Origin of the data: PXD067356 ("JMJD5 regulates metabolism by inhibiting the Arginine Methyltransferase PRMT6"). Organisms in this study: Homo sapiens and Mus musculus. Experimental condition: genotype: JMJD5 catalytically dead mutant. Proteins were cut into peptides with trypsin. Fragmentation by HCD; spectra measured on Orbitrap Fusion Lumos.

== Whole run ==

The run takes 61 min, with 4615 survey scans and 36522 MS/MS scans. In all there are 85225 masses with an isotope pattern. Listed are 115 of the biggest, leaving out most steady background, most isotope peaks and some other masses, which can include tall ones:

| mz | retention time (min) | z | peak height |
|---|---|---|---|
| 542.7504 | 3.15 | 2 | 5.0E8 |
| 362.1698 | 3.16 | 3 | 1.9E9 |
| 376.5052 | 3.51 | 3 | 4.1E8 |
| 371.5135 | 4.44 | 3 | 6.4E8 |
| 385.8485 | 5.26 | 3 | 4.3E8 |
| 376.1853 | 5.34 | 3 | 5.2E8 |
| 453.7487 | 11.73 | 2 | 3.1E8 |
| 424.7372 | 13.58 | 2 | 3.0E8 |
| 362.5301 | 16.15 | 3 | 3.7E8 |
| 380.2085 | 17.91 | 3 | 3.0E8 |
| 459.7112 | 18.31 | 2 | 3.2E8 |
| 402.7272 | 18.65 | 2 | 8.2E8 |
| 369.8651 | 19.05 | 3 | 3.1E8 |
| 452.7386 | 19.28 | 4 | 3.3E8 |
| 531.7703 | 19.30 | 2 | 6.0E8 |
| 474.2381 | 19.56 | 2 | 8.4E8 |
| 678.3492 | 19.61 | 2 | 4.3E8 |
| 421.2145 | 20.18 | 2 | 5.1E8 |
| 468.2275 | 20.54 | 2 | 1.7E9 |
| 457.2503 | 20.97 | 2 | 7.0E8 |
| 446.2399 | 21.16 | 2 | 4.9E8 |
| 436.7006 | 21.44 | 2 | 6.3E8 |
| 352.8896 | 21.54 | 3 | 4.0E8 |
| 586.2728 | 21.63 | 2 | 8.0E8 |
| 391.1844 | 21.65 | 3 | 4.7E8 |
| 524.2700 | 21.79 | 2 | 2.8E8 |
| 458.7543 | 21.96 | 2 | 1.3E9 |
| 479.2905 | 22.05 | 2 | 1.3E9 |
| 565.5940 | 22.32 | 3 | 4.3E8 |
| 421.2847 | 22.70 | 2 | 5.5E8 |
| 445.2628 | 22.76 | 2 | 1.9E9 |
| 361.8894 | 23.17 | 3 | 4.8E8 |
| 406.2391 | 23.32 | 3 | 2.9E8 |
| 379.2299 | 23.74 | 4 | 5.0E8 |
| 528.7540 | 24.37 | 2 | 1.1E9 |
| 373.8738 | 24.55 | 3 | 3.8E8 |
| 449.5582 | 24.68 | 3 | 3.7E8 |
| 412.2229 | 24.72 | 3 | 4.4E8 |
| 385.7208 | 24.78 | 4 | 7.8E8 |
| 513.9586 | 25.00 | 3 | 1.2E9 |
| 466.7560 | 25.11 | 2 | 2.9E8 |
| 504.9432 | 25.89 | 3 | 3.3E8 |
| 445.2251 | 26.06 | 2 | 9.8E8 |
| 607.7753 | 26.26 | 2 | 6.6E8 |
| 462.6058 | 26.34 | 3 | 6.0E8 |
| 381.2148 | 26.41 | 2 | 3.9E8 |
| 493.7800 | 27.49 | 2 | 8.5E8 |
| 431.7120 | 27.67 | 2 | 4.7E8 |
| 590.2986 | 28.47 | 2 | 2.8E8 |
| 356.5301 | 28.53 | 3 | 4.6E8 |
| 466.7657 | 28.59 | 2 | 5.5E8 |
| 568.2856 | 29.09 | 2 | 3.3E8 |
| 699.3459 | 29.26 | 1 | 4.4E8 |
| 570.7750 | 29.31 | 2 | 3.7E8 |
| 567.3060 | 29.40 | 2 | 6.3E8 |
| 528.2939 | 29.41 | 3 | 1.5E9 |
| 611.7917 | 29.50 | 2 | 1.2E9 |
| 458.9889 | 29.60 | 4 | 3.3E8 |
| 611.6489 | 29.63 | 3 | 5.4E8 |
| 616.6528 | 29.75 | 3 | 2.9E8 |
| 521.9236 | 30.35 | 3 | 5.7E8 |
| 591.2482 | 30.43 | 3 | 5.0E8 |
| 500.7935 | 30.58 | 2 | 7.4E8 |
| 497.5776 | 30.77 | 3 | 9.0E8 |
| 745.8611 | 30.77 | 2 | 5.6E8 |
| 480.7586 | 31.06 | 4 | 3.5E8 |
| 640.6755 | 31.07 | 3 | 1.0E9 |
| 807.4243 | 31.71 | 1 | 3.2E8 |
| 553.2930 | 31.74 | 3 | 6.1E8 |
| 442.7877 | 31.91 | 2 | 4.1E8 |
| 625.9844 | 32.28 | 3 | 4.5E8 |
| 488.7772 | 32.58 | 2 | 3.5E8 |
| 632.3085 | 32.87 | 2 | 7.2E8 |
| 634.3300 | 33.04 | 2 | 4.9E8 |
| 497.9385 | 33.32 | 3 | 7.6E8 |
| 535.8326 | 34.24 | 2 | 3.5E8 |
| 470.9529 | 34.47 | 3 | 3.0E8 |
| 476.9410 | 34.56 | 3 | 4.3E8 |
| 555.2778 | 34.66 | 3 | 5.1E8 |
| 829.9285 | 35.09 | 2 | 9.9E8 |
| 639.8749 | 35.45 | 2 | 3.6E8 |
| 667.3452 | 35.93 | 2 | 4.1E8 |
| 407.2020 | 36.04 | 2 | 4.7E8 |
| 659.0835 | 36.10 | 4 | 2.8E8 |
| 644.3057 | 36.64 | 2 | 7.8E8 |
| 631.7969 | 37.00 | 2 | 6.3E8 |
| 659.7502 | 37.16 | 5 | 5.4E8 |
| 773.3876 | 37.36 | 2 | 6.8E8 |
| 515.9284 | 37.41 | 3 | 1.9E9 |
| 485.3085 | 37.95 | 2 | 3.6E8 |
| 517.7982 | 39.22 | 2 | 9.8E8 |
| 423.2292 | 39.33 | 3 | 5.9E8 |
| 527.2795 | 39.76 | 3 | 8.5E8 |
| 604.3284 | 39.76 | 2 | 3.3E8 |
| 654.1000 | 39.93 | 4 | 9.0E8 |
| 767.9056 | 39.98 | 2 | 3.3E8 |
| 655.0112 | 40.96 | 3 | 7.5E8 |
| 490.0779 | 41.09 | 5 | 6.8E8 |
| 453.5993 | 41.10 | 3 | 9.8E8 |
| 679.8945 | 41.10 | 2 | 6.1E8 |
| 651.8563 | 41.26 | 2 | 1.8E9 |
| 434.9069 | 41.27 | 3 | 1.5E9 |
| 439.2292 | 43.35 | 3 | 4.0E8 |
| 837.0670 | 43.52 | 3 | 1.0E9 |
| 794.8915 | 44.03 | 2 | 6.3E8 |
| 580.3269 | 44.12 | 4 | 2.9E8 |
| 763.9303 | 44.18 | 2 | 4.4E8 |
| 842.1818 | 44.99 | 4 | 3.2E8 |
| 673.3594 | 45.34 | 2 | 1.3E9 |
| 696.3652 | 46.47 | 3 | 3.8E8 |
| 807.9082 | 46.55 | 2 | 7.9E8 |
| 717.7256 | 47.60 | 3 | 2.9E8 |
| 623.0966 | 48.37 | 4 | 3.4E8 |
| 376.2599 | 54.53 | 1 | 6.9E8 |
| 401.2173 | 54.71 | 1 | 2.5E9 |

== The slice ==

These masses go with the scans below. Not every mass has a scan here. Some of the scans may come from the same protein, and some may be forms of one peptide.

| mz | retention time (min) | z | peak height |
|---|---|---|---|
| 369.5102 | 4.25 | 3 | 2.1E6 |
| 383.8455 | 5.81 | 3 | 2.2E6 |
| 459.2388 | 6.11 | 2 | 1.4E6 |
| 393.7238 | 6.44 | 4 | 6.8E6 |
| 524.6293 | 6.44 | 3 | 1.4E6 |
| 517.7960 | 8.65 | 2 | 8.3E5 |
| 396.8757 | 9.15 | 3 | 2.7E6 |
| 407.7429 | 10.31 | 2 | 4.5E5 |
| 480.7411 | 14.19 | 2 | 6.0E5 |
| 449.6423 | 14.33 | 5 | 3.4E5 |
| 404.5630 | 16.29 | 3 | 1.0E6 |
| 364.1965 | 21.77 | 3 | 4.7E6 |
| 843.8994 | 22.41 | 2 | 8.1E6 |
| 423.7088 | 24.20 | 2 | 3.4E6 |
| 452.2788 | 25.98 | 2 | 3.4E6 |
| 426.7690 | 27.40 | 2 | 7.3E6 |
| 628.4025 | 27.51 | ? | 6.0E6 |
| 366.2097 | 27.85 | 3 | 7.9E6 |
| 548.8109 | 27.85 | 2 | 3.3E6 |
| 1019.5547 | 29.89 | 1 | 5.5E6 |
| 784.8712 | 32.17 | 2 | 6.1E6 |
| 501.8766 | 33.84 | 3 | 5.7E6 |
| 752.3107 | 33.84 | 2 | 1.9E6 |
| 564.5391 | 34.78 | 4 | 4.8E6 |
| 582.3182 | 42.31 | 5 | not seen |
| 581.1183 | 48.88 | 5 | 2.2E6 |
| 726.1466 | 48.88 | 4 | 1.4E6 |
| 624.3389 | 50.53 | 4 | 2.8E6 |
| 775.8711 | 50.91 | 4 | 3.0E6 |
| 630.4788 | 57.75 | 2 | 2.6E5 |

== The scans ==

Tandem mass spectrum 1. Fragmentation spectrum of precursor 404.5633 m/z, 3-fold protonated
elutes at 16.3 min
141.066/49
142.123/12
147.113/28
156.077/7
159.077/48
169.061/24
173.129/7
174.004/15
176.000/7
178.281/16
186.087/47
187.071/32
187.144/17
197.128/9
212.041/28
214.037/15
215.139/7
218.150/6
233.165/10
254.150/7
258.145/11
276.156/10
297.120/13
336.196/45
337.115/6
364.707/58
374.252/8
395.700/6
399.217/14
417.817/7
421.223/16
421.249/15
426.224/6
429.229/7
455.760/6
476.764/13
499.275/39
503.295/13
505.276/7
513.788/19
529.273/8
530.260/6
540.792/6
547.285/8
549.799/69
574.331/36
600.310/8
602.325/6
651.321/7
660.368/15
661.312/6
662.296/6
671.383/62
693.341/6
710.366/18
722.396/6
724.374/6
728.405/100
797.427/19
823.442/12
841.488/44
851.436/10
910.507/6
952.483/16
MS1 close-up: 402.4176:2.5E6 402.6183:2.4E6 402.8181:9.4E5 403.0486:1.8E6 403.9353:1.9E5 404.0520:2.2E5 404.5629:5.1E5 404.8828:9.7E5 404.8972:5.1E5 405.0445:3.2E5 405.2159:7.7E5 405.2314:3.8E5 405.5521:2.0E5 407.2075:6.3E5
Assigned peaks: y1 at 147.113; y2 at 276.156; y5 at 660.368; y6 at 797.427; y6^2 at 399.217; y7 at 910.507; y7^2 at 455.760; y8^2 at 499.275; y9^2 at 549.799; b2 at 215.139; y2-18 at 258.145; y9-18^2 at 540.792; b2-18 at 197.128; a2 at 187.144
First choice: ITSLHREVEK
Confidence: 99%
Close rivals: none close
Likely also present: GEGQLGPAERAK [z=3] - b2 at 187.071; y2 at 218.150; y3 at 374.252; y4 at 503.295; y5 at 574.331; y6 at 671.383; y7 at 728.405; y8 at 841.488

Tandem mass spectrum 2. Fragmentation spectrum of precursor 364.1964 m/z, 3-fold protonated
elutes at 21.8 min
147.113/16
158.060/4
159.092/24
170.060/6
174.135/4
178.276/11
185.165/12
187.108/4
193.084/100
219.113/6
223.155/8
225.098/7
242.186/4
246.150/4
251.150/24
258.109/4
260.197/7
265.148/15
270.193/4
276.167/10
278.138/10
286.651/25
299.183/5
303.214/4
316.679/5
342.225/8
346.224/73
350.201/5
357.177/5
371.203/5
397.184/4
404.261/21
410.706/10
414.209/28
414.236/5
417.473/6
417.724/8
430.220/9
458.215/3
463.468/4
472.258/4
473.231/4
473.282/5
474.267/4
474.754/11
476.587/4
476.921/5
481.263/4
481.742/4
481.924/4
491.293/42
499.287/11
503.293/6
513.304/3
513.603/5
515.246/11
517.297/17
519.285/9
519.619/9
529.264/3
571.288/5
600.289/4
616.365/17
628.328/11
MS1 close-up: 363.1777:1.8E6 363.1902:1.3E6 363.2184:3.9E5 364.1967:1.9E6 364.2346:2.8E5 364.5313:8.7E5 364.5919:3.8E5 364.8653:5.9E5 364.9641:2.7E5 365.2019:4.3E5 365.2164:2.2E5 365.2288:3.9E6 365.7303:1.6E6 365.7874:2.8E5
Assigned peaks: y1 at 147.113; y2 at 303.214; y3 at 404.261; y4 at 491.293; y4^2 at 246.150; y7^2 at 474.754; b2 at 299.183; b3 at 414.209; b4 at 600.289; y4-18 at 473.282; y4-17 at 474.267; b3-17 at 397.184; RDW internal at 458.215; imm(W) at 159.092
First choice: (carb)-VRDWSTRK
Confidence: 85%
Close rivals: none of these (prob. 15%)

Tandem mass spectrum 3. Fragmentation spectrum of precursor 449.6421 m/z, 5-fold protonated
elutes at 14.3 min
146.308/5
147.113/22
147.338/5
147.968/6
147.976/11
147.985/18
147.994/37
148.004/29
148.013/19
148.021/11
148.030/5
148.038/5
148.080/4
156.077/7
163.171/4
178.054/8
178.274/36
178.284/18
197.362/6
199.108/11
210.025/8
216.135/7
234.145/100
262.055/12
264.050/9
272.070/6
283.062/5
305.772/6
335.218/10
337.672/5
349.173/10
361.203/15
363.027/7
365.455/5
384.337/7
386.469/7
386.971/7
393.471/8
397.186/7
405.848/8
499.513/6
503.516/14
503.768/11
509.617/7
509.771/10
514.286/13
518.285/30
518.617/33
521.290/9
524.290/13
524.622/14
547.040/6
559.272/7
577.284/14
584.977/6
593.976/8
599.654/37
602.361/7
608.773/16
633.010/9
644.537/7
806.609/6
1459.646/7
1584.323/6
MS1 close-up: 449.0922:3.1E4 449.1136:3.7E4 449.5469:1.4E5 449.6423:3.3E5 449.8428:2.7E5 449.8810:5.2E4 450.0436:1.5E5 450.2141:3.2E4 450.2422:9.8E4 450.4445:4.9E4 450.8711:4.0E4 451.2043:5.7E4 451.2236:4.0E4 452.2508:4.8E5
Assigned peaks: no assignments
First choice: no reliable match

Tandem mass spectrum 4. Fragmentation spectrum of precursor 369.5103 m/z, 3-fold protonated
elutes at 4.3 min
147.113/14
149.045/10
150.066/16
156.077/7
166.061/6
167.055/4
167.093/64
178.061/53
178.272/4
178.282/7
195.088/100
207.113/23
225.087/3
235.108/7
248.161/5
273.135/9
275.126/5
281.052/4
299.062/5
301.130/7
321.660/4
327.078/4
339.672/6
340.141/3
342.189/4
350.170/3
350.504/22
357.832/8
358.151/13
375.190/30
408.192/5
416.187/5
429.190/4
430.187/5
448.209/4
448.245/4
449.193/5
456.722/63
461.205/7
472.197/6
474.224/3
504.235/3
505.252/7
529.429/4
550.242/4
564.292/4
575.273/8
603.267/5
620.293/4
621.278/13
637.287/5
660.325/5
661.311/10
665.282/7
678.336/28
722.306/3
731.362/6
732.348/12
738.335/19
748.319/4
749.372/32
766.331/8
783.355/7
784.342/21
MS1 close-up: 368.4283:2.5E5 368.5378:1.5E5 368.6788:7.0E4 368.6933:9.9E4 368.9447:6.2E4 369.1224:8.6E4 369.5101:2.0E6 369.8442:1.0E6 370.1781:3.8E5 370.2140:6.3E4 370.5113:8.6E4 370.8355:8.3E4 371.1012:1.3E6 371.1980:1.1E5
Assigned peaks: y1 at 147.113; y2 at 248.161; y3 at 408.192; y4 at 564.292; y5 at 678.336; y5^2 at 339.672; y6 at 749.372; y6^2 at 375.190; y7^2 at 456.722; y8^3 at 350.504; b2 at 195.088; b3 at 358.151; b4 at 429.190; b6^2 at 350.170; b7^2 at 430.187; y5-18 at 660.325; y5-17 at 661.311; y6-18 at 731.362; y6-17 at 732.348; y7-17^2 at 448.209; b3-18 at 340.141; b8-17^2 at 472.197; a2 at 167.093; YA-28 internal at 207.113; YA internal at 235.108; HY-28 internal at 273.135; HY internal at 301.130; ANR internal at 342.189; YANR internal at 505.252
First choice: GHYANRC(cam)TK
Confidence: 99%
Close rivals: none close

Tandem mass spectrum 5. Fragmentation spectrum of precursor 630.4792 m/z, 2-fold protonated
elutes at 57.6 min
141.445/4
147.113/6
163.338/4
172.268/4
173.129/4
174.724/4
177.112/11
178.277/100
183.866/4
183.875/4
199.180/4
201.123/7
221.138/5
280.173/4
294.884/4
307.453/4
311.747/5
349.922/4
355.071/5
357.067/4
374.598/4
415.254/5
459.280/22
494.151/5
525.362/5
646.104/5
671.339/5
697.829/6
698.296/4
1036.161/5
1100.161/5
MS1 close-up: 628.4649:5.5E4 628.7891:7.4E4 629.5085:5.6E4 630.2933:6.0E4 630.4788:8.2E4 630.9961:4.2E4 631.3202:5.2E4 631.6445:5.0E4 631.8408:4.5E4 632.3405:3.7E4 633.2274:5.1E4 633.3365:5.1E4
Assigned peaks: no assignments
First choice: unassigned

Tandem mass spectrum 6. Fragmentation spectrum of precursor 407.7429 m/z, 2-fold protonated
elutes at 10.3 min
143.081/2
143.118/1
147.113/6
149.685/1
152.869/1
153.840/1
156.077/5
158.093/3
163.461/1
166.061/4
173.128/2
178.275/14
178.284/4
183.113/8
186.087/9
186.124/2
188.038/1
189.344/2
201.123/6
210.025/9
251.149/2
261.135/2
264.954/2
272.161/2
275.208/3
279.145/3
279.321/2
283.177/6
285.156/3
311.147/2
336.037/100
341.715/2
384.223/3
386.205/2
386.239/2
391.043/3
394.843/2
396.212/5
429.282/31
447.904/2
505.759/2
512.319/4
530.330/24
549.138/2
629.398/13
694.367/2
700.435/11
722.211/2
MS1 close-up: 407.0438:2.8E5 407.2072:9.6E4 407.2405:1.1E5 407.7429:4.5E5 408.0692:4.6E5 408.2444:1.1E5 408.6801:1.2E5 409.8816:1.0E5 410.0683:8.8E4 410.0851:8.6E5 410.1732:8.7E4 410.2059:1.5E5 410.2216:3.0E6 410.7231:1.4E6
Assigned peaks: y1 at 147.113; y2 at 275.208; y4 at 429.282; y5 at 530.330; y6 at 629.398; y7 at 700.435; b2 at 186.087; b3 at 285.156; b4 at 386.205; y5-18 at 512.319; y7-18^2 at 341.715; a2 at 158.093; AVT internal at 272.161; PGK internal at 283.177; TPGK internal at 384.223
First choice: (carb)-AAVTPGKK
Confidence: 85%
Close rivals: none of these (prob. 15%)

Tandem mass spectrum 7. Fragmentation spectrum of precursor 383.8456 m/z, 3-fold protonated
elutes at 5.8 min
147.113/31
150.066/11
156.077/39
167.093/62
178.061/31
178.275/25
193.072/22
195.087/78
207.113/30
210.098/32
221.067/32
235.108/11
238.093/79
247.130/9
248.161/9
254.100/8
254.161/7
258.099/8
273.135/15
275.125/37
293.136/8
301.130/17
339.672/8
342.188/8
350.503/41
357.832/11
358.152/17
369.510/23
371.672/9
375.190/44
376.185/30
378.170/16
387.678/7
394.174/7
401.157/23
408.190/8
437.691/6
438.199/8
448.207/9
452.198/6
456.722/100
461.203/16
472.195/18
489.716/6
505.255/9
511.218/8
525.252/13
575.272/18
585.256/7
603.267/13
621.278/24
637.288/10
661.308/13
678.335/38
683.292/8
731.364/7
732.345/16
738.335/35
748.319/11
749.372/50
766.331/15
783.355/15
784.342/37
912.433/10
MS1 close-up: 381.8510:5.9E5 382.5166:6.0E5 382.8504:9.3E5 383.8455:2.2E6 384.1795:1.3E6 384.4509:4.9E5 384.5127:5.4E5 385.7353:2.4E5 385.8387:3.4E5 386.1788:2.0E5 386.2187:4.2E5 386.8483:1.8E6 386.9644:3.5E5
Against scan 4, this peptide measures about 43.01 Da heavier. The peaks in common include scan 4's y2, y3, y5, y5^2, y6, y6^2, y7^2 and y8^3. Moved by the same mass, divided by the ion's charge: that scan's b2 to 238.093, b3 to 401.157, b4 to 472.195, b6^2 to 371.672.
Assigned peaks: y1 at 147.113; y2 at 248.161; y3 at 408.190; y5 at 678.335; y5^2 at 339.672; y6 at 749.372; y6^2 at 375.190; y7 at 912.433; y7^2 at 456.722; y8^2 at 525.252; y8^3 at 350.503; b2 at 238.093; b3 at 401.157; b4 at 472.195; b6^2 at 371.672; y5-17 at 661.308; y6-18 at 731.364; y6-17 at 732.345; y7-17^2 at 448.207; a2 at 210.098; prec-17^3 at 378.170; ANR internal at 342.188; YANR internal at 505.255
First choice: (carb)-GHYANRC(cam)TK
Confidence: 90%
Close rivals: none close

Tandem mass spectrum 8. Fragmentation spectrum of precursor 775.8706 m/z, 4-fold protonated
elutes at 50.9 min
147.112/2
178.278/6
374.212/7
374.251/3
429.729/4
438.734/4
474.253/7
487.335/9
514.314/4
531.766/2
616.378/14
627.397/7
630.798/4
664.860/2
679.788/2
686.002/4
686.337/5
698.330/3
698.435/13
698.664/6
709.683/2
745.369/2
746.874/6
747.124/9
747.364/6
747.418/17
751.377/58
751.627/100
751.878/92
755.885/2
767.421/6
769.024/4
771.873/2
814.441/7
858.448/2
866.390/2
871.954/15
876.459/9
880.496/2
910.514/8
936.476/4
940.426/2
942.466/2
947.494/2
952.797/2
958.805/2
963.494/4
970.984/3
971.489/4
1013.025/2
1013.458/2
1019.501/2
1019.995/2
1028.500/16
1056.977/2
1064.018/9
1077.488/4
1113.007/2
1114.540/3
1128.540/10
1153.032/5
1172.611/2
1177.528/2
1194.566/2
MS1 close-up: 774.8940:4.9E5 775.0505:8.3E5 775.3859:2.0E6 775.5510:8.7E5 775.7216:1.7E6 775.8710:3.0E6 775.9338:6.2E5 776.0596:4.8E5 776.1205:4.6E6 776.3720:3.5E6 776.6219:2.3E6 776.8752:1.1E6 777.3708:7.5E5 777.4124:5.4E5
Assigned peaks: y1 at 147.112; y3 at 374.251; y4 at 487.335; y5 at 616.378; y6 at 747.418; y6^2 at 374.212; y7 at 876.459; y7^2 at 438.734; y8 at 947.494; y8^2 at 474.253; y9^2 at 531.766; y11^2 at 679.788; b4 at 514.314; b5 at 627.397; b6 at 698.435; b8 at 910.514; b10 at 1172.611; b11^2 at 664.860; b13^2 at 814.441; b14^2 at 871.954; b15^2 at 936.476; b17^2 at 1077.488; b18^2 at 1113.007; b19^2 at 1177.528; y7-18 at 858.448; y7-18^2 at 429.729; y11-98^2 at 630.798; y19-98^2 at 1153.032; b16-98^2 at 970.984; b17-98^2 at 1028.500; b18-98^2 at 1064.018; b19-98^2 at 1128.540; prec-98^4 at 751.377; prec-98^4 13C at 751.627; prec-98^4 13C2 at 751.878; b16-98^2 13C at 971.489
First choice: RPLFLAPDFDRWLDES(ph)DAEMELRAK
Confidence: 98%
Close rivals: none close

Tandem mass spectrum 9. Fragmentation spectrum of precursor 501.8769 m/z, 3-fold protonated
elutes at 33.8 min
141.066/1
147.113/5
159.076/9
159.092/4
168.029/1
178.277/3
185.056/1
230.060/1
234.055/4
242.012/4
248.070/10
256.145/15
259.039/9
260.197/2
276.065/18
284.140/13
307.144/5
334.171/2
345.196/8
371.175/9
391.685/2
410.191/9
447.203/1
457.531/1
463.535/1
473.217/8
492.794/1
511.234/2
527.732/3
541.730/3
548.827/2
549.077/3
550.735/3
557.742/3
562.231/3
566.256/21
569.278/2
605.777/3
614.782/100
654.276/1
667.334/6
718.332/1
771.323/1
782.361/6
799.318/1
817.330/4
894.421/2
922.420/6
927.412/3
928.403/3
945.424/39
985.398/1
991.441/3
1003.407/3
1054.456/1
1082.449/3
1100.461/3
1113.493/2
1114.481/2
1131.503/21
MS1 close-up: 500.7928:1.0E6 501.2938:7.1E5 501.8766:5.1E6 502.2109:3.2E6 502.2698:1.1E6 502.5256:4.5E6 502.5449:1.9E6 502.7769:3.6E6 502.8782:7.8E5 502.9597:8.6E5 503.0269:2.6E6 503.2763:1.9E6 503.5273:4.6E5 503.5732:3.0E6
Assigned peaks: y1 at 147.113; y2 at 307.144; y4 at 511.234; y5 at 667.334; y5^2 at 334.171; y6 at 782.361; y6^2 at 391.685; y7 at 945.424; y7^2 at 473.217; y8 at 1131.503; y8^2 at 566.256; y9^2 at 614.782; y9^3 at 410.191; y10^3 at 463.535; b2 at 276.065; y7-18 at 927.412; y7-17 at 928.403; y8-18 at 1113.493; y8-17 at 1114.481; y8-17^2 at 557.742; y9-18^2 at 605.777; a2 at 248.070; PW-28 internal at 256.145; PW internal at 284.140; PWY internal at 447.203; PWYD internal at 562.231; PWYDR internal at 718.332; imm(W) at 159.092
First choice: DC(cam)PWYDRGFC(cam)K
Confidence: 99%
Close rivals: none close

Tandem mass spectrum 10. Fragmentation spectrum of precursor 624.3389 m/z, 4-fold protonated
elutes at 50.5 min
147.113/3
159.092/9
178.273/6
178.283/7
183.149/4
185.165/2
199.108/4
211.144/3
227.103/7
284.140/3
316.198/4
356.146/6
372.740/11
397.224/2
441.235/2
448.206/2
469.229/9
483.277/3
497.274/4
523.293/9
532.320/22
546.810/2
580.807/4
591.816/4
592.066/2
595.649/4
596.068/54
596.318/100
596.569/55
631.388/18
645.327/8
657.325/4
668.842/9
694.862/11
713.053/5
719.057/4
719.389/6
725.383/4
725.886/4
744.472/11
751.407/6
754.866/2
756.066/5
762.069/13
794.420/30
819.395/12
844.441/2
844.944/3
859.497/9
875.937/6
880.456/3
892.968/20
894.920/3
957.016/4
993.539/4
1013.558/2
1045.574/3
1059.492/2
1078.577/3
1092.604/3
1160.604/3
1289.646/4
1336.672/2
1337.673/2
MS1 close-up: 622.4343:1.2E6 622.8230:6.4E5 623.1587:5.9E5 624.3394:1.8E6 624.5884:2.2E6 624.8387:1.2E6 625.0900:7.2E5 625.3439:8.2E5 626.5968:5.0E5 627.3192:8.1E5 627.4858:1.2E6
Assigned peaks: y1 at 147.113; y4 at 532.320; y5 at 631.388; y5^2 at 316.198; y6 at 744.472; y6^2 at 372.740; y7 at 859.497; y8 at 1045.574; y8^2 at 523.293; y9 at 1160.604; y9^2 at 580.807; y10 at 1289.646; y10^2 at 645.327; y11^2 at 694.862; y12^2 at 751.407; y13^2 at 844.441; y14^2 at 892.968; y14^3 at 595.649; y15^2 at 957.016; y16^2 at 1013.558; y17^3 at 719.057; y18^3 at 762.069; y19^3 at 794.420; y19^4 at 596.068; b2 at 211.144; b4 at 469.229; b8 at 993.539; b8^2 at 497.274; b12^2 at 725.383; b14^2 at 875.937; a2 at 183.149; a4 at 441.235; PE-28 internal at 199.108; PE internal at 227.103; PW internal at 284.140; PEE internal at 356.146; PWL internal at 397.224; imm(W) at 159.092; y19^4 13C at 596.318; y19^4 13C2 at 596.569; y17^3 13C at 719.389; b12^2 13C at 725.886; y13^2 13C at 844.944
First choice: IPEELKPWLVEDWDLVTRQK
Confidence: 99%
Close rivals: none close

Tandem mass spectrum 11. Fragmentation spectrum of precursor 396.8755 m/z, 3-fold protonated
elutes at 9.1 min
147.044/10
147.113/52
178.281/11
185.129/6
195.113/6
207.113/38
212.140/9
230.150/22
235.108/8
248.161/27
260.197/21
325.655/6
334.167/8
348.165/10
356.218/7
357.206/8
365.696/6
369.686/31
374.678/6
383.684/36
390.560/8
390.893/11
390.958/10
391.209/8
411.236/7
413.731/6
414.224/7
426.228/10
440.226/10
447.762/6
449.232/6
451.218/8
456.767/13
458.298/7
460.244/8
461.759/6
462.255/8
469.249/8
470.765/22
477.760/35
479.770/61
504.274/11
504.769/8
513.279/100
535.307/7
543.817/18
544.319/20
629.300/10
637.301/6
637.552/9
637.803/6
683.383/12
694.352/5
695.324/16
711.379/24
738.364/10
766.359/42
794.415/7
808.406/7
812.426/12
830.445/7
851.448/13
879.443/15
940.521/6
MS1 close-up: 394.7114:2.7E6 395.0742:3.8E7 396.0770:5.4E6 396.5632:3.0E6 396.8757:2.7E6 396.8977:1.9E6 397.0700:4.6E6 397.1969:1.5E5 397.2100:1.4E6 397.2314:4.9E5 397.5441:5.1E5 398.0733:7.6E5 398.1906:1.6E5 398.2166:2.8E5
Assigned peaks: y1 at 147.113; y2 at 260.197; y6^2 at 356.218; y7^2 at 413.731; y8^2 at 477.760; y9^2 at 513.279; b2 at 235.108; y8-17^2 at 469.249; y9-18^2 at 504.274; y9-17^2 at 504.769; a2 at 207.113
First choice: YAQDRASHLK
Confidence: 95%
Close rivals: none close

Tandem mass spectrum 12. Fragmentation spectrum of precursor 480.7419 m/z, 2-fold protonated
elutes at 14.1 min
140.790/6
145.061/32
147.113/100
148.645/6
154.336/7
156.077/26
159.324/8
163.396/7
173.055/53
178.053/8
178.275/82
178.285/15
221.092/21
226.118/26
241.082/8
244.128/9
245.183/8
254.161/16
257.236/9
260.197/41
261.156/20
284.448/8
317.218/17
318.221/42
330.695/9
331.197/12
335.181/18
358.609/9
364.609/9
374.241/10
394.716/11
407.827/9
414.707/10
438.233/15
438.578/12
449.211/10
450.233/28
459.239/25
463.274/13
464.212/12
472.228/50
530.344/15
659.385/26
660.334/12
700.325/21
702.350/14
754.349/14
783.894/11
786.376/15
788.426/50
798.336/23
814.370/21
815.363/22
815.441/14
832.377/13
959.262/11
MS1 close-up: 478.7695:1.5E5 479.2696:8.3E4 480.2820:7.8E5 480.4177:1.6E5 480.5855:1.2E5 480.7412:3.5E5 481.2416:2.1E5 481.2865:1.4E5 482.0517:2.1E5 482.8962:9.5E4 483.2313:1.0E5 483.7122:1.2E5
Assigned peaks: y1 at 147.113; y2 at 261.156; y3 at 374.241; y4 at 530.344; y5 at 659.385; y6 at 788.426; y6^2 at 394.716; b1 at 173.055; b5 at 700.325; b6 at 814.370; y2-17 at 244.128; a1 at 145.061; a6 at 786.376; prec-17^2 at 472.228
First choice: (carb)-EEERLNK
Confidence: 80%
Close rivals: none of these (prob. 20%)

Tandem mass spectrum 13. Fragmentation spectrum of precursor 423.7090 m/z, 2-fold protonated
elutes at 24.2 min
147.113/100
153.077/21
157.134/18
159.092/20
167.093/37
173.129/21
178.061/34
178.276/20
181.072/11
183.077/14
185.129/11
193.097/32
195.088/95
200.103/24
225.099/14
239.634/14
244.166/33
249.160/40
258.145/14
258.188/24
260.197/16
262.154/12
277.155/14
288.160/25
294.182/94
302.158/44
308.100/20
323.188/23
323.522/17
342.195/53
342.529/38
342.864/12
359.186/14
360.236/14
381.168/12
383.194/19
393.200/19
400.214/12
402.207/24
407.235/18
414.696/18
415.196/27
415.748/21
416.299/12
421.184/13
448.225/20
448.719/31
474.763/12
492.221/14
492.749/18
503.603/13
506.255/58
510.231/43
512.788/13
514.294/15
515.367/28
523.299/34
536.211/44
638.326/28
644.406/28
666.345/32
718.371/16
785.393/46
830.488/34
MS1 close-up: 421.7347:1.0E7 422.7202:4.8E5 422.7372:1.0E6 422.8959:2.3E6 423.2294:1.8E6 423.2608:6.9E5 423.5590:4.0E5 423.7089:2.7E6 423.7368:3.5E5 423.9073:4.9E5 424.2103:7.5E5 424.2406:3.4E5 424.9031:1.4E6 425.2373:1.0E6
Assigned peaks: y1 at 147.113; y2 at 294.182; y6 at 666.345; b1 at 181.072; y2-17 at 277.155; a1 at 153.077; prec-18^2 at 414.696; prec-17^2 at 415.196
First choice: (carb)-HSGIDFK
Confidence: 90%
Close rivals: none close

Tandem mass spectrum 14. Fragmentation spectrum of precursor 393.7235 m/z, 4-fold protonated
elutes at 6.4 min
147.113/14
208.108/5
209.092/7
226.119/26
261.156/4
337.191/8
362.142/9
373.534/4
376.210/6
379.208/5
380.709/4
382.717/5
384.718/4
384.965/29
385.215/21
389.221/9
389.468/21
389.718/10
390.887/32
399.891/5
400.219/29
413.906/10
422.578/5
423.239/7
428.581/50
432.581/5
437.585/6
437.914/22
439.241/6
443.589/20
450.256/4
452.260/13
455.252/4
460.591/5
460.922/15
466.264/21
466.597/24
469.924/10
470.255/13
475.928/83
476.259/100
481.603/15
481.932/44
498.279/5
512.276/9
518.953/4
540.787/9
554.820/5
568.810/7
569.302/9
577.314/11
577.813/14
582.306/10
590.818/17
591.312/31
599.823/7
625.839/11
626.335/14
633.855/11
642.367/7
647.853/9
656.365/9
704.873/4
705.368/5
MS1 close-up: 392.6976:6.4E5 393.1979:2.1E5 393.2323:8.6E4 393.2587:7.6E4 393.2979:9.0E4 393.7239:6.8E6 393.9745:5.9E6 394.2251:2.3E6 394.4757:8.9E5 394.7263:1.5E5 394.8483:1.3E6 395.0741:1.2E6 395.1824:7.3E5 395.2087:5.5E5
Assigned peaks: y1 at 147.113; y2 at 261.156; y8^2 at 450.256; b6^2 at 337.191; b11^2 at 599.823; b11^3 at 400.219; b12^2 at 656.365; b12^3 at 437.914; b13^3 at 475.928; b8-17^2 at 455.252; b9-17^2 at 512.276; b10-17^2 at 540.787; b11-18^2 at 590.818; b11-17^2 at 591.312; b12-17^2 at 647.853; b13-17^2 at 704.873; prec-18^4 at 389.221; prec-17^4 at 389.468; prec-17^4 13C at 389.718; b13^3 13C at 476.259; b13-17^2 13C at 705.368
First choice: GTTRTRPRNGTLNK
Confidence: 85%
Close rivals: none of these (prob. 15%)

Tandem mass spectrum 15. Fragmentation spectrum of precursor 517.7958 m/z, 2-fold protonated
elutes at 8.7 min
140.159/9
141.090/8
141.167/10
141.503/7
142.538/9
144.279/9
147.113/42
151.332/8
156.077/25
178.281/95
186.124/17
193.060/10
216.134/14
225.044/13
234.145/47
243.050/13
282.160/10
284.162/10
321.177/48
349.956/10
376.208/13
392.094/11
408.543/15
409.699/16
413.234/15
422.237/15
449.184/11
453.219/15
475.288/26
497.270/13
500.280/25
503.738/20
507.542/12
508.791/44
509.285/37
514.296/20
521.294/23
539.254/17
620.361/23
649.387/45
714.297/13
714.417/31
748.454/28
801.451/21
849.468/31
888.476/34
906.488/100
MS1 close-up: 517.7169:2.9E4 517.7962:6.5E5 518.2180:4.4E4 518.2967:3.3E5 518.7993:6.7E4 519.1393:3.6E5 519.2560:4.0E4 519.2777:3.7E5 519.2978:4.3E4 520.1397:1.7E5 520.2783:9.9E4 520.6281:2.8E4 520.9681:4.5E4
Assigned peaks: no assignments
First choice: not identified

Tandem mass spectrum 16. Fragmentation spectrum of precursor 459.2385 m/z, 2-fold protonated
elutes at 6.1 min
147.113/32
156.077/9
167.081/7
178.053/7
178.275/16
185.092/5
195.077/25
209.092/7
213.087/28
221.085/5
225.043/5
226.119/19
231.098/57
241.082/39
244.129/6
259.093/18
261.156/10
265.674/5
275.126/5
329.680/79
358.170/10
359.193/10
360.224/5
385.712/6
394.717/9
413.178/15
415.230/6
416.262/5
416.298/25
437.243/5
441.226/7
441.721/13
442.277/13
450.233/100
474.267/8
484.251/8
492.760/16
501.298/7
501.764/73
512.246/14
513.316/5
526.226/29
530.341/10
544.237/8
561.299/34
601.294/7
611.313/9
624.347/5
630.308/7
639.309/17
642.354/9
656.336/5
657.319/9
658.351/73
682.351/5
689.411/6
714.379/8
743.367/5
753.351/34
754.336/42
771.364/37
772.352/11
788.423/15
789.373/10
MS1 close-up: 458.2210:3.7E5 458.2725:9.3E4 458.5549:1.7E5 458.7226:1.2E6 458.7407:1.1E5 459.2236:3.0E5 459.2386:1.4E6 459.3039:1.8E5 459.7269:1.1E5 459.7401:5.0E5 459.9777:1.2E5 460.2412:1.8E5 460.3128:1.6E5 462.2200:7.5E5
Assigned peaks: y1 at 147.113; y2 at 261.156; y4 at 530.341; y4^2 at 265.674; y6 at 788.423; y6^2 at 394.717; b2 at 259.093; b4 at 544.237; b5 at 657.319; b6 at 771.364; y2-17 at 244.129; y4-17 at 513.316; y5-17 at 642.354; y6-18^2 at 385.712; b2-18 at 241.082; b4-18 at 526.226; b5-18 at 639.309; b6-18 at 753.351; b6-17 at 754.336; a2 at 231.098; a6 at 743.367; prec-18^2 at 450.233
First choice: EEERLNK
Confidence: 99%
Close rivals: none close
Likely also present: EEPSNNVK [z=2] - y3 at 360.224; y4 at 474.267; y5 at 561.299; y6 at 658.351

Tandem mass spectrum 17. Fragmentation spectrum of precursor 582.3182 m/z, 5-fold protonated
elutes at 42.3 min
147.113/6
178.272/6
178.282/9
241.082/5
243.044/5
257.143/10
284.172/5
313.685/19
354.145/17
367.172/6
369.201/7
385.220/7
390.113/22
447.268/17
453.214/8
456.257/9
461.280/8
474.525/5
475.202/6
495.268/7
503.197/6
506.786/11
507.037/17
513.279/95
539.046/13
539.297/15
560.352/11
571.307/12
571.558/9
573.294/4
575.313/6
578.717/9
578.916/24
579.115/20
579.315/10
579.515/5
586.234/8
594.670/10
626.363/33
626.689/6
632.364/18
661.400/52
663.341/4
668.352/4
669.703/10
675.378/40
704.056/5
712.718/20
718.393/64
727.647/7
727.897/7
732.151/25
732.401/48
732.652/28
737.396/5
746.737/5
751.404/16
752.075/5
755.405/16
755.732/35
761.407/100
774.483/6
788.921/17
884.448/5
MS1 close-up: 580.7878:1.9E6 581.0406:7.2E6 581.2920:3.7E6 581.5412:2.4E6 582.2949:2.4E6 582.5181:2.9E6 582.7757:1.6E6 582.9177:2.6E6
Assigned peaks: no assignments
First choice: unidentified

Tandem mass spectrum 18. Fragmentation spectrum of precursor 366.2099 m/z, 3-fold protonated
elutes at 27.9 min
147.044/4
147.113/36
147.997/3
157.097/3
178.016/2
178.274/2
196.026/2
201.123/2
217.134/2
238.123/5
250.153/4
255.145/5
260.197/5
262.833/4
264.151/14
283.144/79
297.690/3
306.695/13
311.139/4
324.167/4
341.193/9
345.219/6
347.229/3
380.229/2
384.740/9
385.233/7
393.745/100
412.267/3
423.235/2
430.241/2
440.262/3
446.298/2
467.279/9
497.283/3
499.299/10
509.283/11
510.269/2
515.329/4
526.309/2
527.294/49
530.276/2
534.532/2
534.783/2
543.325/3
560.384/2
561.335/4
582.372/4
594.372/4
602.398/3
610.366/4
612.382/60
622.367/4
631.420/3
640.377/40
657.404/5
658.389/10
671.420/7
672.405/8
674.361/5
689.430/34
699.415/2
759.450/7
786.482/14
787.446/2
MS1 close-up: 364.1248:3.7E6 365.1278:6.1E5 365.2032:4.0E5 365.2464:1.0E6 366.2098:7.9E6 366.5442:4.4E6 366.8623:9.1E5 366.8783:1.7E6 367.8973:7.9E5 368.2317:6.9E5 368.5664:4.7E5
Assigned peaks: y1 at 147.113; y2 at 260.197; y3 at 347.229; y4 at 446.298; y5 at 602.398; y6 at 689.430; y6^2 at 345.219; y7 at 786.482; y7^2 at 393.745; y7^3 at 262.833; y8^2 at 467.279; b2 at 311.139; y6-18 at 671.420; y6-17 at 672.405; y7-18^2 at 384.740; y7-17^2 at 385.233; a2 at 283.144; SI internal at 201.123; PSR internal at 341.193; SRVS internal at 430.241; PSRV internal at 440.262; PSRVS internal at 527.294; PSRVSI internal at 640.377
First choice: YFPSRVSIK
Confidence: 99%
Close rivals: none close

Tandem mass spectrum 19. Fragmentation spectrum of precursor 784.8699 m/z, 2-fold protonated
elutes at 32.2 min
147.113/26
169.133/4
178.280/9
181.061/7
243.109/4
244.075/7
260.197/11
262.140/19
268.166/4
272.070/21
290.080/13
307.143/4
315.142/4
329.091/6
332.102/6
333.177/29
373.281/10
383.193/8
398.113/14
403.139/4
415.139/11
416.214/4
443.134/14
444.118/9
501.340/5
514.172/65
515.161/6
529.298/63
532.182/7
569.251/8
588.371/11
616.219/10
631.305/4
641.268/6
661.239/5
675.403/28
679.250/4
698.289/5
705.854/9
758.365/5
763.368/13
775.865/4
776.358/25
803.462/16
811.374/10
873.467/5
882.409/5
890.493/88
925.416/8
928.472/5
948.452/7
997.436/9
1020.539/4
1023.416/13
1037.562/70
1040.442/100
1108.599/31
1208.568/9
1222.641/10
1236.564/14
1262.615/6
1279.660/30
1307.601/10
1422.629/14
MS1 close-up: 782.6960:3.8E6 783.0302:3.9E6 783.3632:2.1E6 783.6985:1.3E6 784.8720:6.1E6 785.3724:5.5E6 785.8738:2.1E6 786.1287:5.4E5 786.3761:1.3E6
Assigned peaks: y1 at 147.113; y2 at 260.197; y3 at 373.281; y4 at 501.340; y5 at 588.371; y6 at 675.403; y7 at 803.462; y8 at 890.493; y9 at 1037.562; y10 at 1108.599; y11 at 1222.641; y12 at 1279.660; b2 at 290.080; b5 at 532.182; b6 at 679.250; b13 at 1422.629; y8-17 at 873.467; y9-17 at 1020.539; b2-18 at 272.070; b3-18 at 329.091; b4-18 at 443.134; b4-17 at 444.118; b5-18 at 514.172; b6-18 at 661.239; prec-18^2 at 775.865; prec-17^2 at 776.358; GNA internal at 243.109; C(cam)GN internal at 332.102; C(cam)GNA internal at 403.139; SSQL internal at 416.214
First choice: EC(cam)GNAFSQSSQLIK
Confidence: 99%
Close rivals: none close

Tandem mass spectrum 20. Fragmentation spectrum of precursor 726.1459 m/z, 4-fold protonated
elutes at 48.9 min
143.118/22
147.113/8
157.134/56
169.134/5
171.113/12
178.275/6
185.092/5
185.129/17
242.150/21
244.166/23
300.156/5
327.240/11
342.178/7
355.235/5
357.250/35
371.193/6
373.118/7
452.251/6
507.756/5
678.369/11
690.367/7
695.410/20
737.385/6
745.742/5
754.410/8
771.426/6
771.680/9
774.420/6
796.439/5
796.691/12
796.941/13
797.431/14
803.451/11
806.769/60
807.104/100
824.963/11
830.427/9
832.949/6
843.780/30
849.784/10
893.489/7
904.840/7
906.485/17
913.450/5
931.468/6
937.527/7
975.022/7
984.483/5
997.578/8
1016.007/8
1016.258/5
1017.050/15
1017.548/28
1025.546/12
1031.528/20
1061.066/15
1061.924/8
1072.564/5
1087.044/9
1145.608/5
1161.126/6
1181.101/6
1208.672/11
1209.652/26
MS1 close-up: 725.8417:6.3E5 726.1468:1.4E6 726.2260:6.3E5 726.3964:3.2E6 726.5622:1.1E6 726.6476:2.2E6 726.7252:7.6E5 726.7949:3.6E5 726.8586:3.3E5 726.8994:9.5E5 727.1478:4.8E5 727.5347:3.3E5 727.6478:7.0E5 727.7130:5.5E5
Assigned peaks: y1 at 147.113; y3 at 357.250; y7 at 754.410; y14^2 at 824.963; y15^2 at 893.489; y16^2 at 975.022; y17^2 at 1025.546; y18^2 at 1061.066; y20^2 at 1161.126; y20^3 at 774.420; y21^2 at 1209.652; y21^3 at 806.769; y22^3 at 849.784; y24^3 at 906.485; b2 at 185.129; b3 at 242.150; b4 at 355.235; y7-17 at 737.385; a2 at 157.134; a4 at 327.240; IG-28 internal at 143.118; IG internal at 171.113; PS internal at 185.092; GIE internal at 300.156; y21^3 13C at 807.104
First choice: AIGIEPSLATYHHIIRLFDQPGDPLK
Confidence: 99%
Close rivals: none close

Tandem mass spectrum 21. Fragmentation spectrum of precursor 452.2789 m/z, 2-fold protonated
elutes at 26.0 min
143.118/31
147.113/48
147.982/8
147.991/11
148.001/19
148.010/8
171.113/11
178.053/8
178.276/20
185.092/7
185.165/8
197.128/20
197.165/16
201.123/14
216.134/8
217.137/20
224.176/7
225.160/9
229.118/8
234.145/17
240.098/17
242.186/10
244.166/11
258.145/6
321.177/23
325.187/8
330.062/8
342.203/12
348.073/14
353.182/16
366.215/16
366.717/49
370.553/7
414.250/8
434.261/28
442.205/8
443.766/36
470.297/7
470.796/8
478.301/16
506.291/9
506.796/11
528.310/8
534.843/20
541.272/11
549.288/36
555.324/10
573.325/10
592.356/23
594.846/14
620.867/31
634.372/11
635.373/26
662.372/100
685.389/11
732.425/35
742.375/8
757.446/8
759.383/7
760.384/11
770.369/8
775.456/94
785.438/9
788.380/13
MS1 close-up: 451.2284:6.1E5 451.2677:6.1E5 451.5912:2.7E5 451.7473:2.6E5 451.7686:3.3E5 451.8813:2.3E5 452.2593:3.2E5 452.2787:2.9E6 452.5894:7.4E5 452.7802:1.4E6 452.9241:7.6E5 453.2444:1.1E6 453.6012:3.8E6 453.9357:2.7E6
Assigned peaks: y1 at 147.113; y2 at 234.145; y3 at 321.177; y4 at 434.261; y5 at 549.288; y6 at 662.372; y7 at 775.456; b2 at 242.186; b4 at 470.297; b7 at 757.446; y2-18 at 216.134; b2-18 at 224.176; b2-17 at 225.160; prec-17^2 at 443.766; LID internal at 342.203
First choice: KLIDLSSK
Confidence: 99%
Close rivals: none close

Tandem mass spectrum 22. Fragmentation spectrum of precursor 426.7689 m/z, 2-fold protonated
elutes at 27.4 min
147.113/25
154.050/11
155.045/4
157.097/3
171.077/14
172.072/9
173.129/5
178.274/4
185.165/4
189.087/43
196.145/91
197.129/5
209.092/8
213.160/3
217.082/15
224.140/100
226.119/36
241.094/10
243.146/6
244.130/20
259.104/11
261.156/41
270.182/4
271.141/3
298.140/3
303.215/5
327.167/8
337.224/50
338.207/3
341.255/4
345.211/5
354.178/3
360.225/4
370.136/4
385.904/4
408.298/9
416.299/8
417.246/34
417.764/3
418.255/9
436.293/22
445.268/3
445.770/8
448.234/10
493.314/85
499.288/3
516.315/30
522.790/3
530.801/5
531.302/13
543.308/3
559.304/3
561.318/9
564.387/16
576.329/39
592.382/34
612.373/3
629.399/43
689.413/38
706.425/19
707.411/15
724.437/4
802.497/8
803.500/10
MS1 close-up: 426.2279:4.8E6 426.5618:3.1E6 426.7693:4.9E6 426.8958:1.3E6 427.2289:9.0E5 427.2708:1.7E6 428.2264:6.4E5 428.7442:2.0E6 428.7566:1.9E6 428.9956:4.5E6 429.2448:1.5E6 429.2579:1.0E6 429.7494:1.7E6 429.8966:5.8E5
Assigned peaks: no assignments
First choice: no reliable match

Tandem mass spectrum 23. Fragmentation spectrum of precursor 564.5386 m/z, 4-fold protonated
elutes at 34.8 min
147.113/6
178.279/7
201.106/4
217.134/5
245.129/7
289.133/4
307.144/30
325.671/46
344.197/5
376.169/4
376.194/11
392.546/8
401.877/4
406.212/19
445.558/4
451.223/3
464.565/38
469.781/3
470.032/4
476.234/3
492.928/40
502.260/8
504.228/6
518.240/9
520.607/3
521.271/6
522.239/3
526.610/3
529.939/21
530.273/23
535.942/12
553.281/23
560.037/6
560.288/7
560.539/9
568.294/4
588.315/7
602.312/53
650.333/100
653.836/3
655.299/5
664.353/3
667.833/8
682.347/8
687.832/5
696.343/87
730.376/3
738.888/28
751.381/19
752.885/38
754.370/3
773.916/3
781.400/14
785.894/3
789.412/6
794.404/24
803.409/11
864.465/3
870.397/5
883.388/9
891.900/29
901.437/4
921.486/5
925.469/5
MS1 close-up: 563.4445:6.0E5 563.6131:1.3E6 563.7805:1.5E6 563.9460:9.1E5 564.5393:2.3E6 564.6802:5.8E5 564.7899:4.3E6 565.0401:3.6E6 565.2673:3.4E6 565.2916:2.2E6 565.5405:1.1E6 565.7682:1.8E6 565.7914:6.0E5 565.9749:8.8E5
Assigned peaks: y1 at 147.113; y2 at 307.144; y3 at 406.212; y4 at 553.281; y5 at 650.333; y5^2 at 325.671; y6 at 751.381; y6^2 at 376.194; y7 at 864.465; y8 at 921.486; b10^2 at 602.312; b10^3 at 401.877; b11^2 at 667.833; b11^3 at 445.558; b12^2 at 696.343; b12^3 at 464.565; b13^2 at 752.885; b13^3 at 502.260; b14^2 at 803.409; b14^3 at 535.942; b15^3 at 568.294; b16^2 at 925.469; y2-18 at 289.133; b12-17^2 at 687.832; b14-18^2 at 794.404; prec-18^4 at 560.037; prec-17^4 at 560.288; PF-28 internal at 217.134; PF internal at 245.129; PFV internal at 344.197; PFVC(cam) internal at 504.228; prec-17^4 13C at 560.539
First choice: GSLDRHMRLHMGITPFVC(cam)K
Confidence: 99%
Close rivals: none close

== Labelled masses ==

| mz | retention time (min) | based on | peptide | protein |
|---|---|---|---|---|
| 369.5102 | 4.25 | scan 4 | GHYANRC(cam)TK | CPSF4 |
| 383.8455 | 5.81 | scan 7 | (carb)-GHYANRC(cam)TK | CPSF4 |
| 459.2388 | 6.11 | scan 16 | EEERLNK | HACD3 |
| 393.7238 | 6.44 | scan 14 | GTTRTRPRNGTLNK | ILK |
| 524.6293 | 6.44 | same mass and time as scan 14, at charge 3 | GTTRTRPRNGTLNK | ILK |
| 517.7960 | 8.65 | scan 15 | no label | - |
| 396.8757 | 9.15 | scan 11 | YAQDRASHLK | PLEKHA7 |
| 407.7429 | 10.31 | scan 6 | (carb)-AAVTPGKK | NCL |
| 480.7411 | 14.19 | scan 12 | (carb)-EEERLNK (uncertain) | HACD3, if the peptide is right |
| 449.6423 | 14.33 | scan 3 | no label | - |
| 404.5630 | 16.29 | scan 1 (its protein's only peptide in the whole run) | ITSLHREVEK | NUP62 (rests on one peptide) |
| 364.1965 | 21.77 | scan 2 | (carb)-VRDWSTRK | ILK |
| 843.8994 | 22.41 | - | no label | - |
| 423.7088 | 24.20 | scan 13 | (carb)-HSGIDFK | ILK |
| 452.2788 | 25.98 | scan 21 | KLIDLSSK | CWF19L2 |
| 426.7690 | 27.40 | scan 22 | no label | - |
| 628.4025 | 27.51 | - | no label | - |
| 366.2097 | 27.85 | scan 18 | YFPSRVSIK | MOB4 |
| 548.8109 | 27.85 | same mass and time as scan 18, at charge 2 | YFPSRVSIK | MOB4 |
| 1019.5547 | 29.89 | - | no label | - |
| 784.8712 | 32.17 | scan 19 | EC(cam)GNAFSQSSQLIK | ZNF566 |
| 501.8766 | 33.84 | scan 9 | DC(cam)PWYDRGFC(cam)K | CPSF4 |
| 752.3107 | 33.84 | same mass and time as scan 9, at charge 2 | DC(cam)PWYDRGFC(cam)K | CPSF4 |
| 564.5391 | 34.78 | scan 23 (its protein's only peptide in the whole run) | GSLDRHMRLHMGITPFVC(cam)K | ZBTB34 (rests on one peptide) |
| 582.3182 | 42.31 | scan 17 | no label | - |
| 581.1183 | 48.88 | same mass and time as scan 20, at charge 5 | AIGIEPSLATYHHIIRLFDQPGDPLK | PTCD3 |
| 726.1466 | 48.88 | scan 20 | AIGIEPSLATYHHIIRLFDQPGDPLK | PTCD3 |
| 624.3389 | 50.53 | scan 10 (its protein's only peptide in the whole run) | IPEELKPWLVEDWDLVTRQK | MORF4L2 (rests on one peptide) |
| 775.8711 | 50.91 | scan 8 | RPLFLAPDFDRWLDES(ph)DAEMELRAK | HACD3 |
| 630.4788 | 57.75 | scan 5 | no label | - |

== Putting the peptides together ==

- Scans 2, 13 and 14: 3 peptides of Scaffold protein ILK (ILK, Q13418). These scans cover residues 171-191 and 224-231 of its 452 residues.
- Scans 4, 7 and 9: 2 peptides of Cleavage and polyadenylation specificity factor subunit 4 (CPSF4, O95639). These scans cover residues 123-133 and 252-260 of its 269 residues.
- Scans 8 and 16: 2 peptides of Very-long-chain (3R)-3-hydroxyacyl-CoA dehydratase 3 (HACD3, Q9P035). These scans cover residues 99-130 of its 362 residues. Scan 12 may belong here too.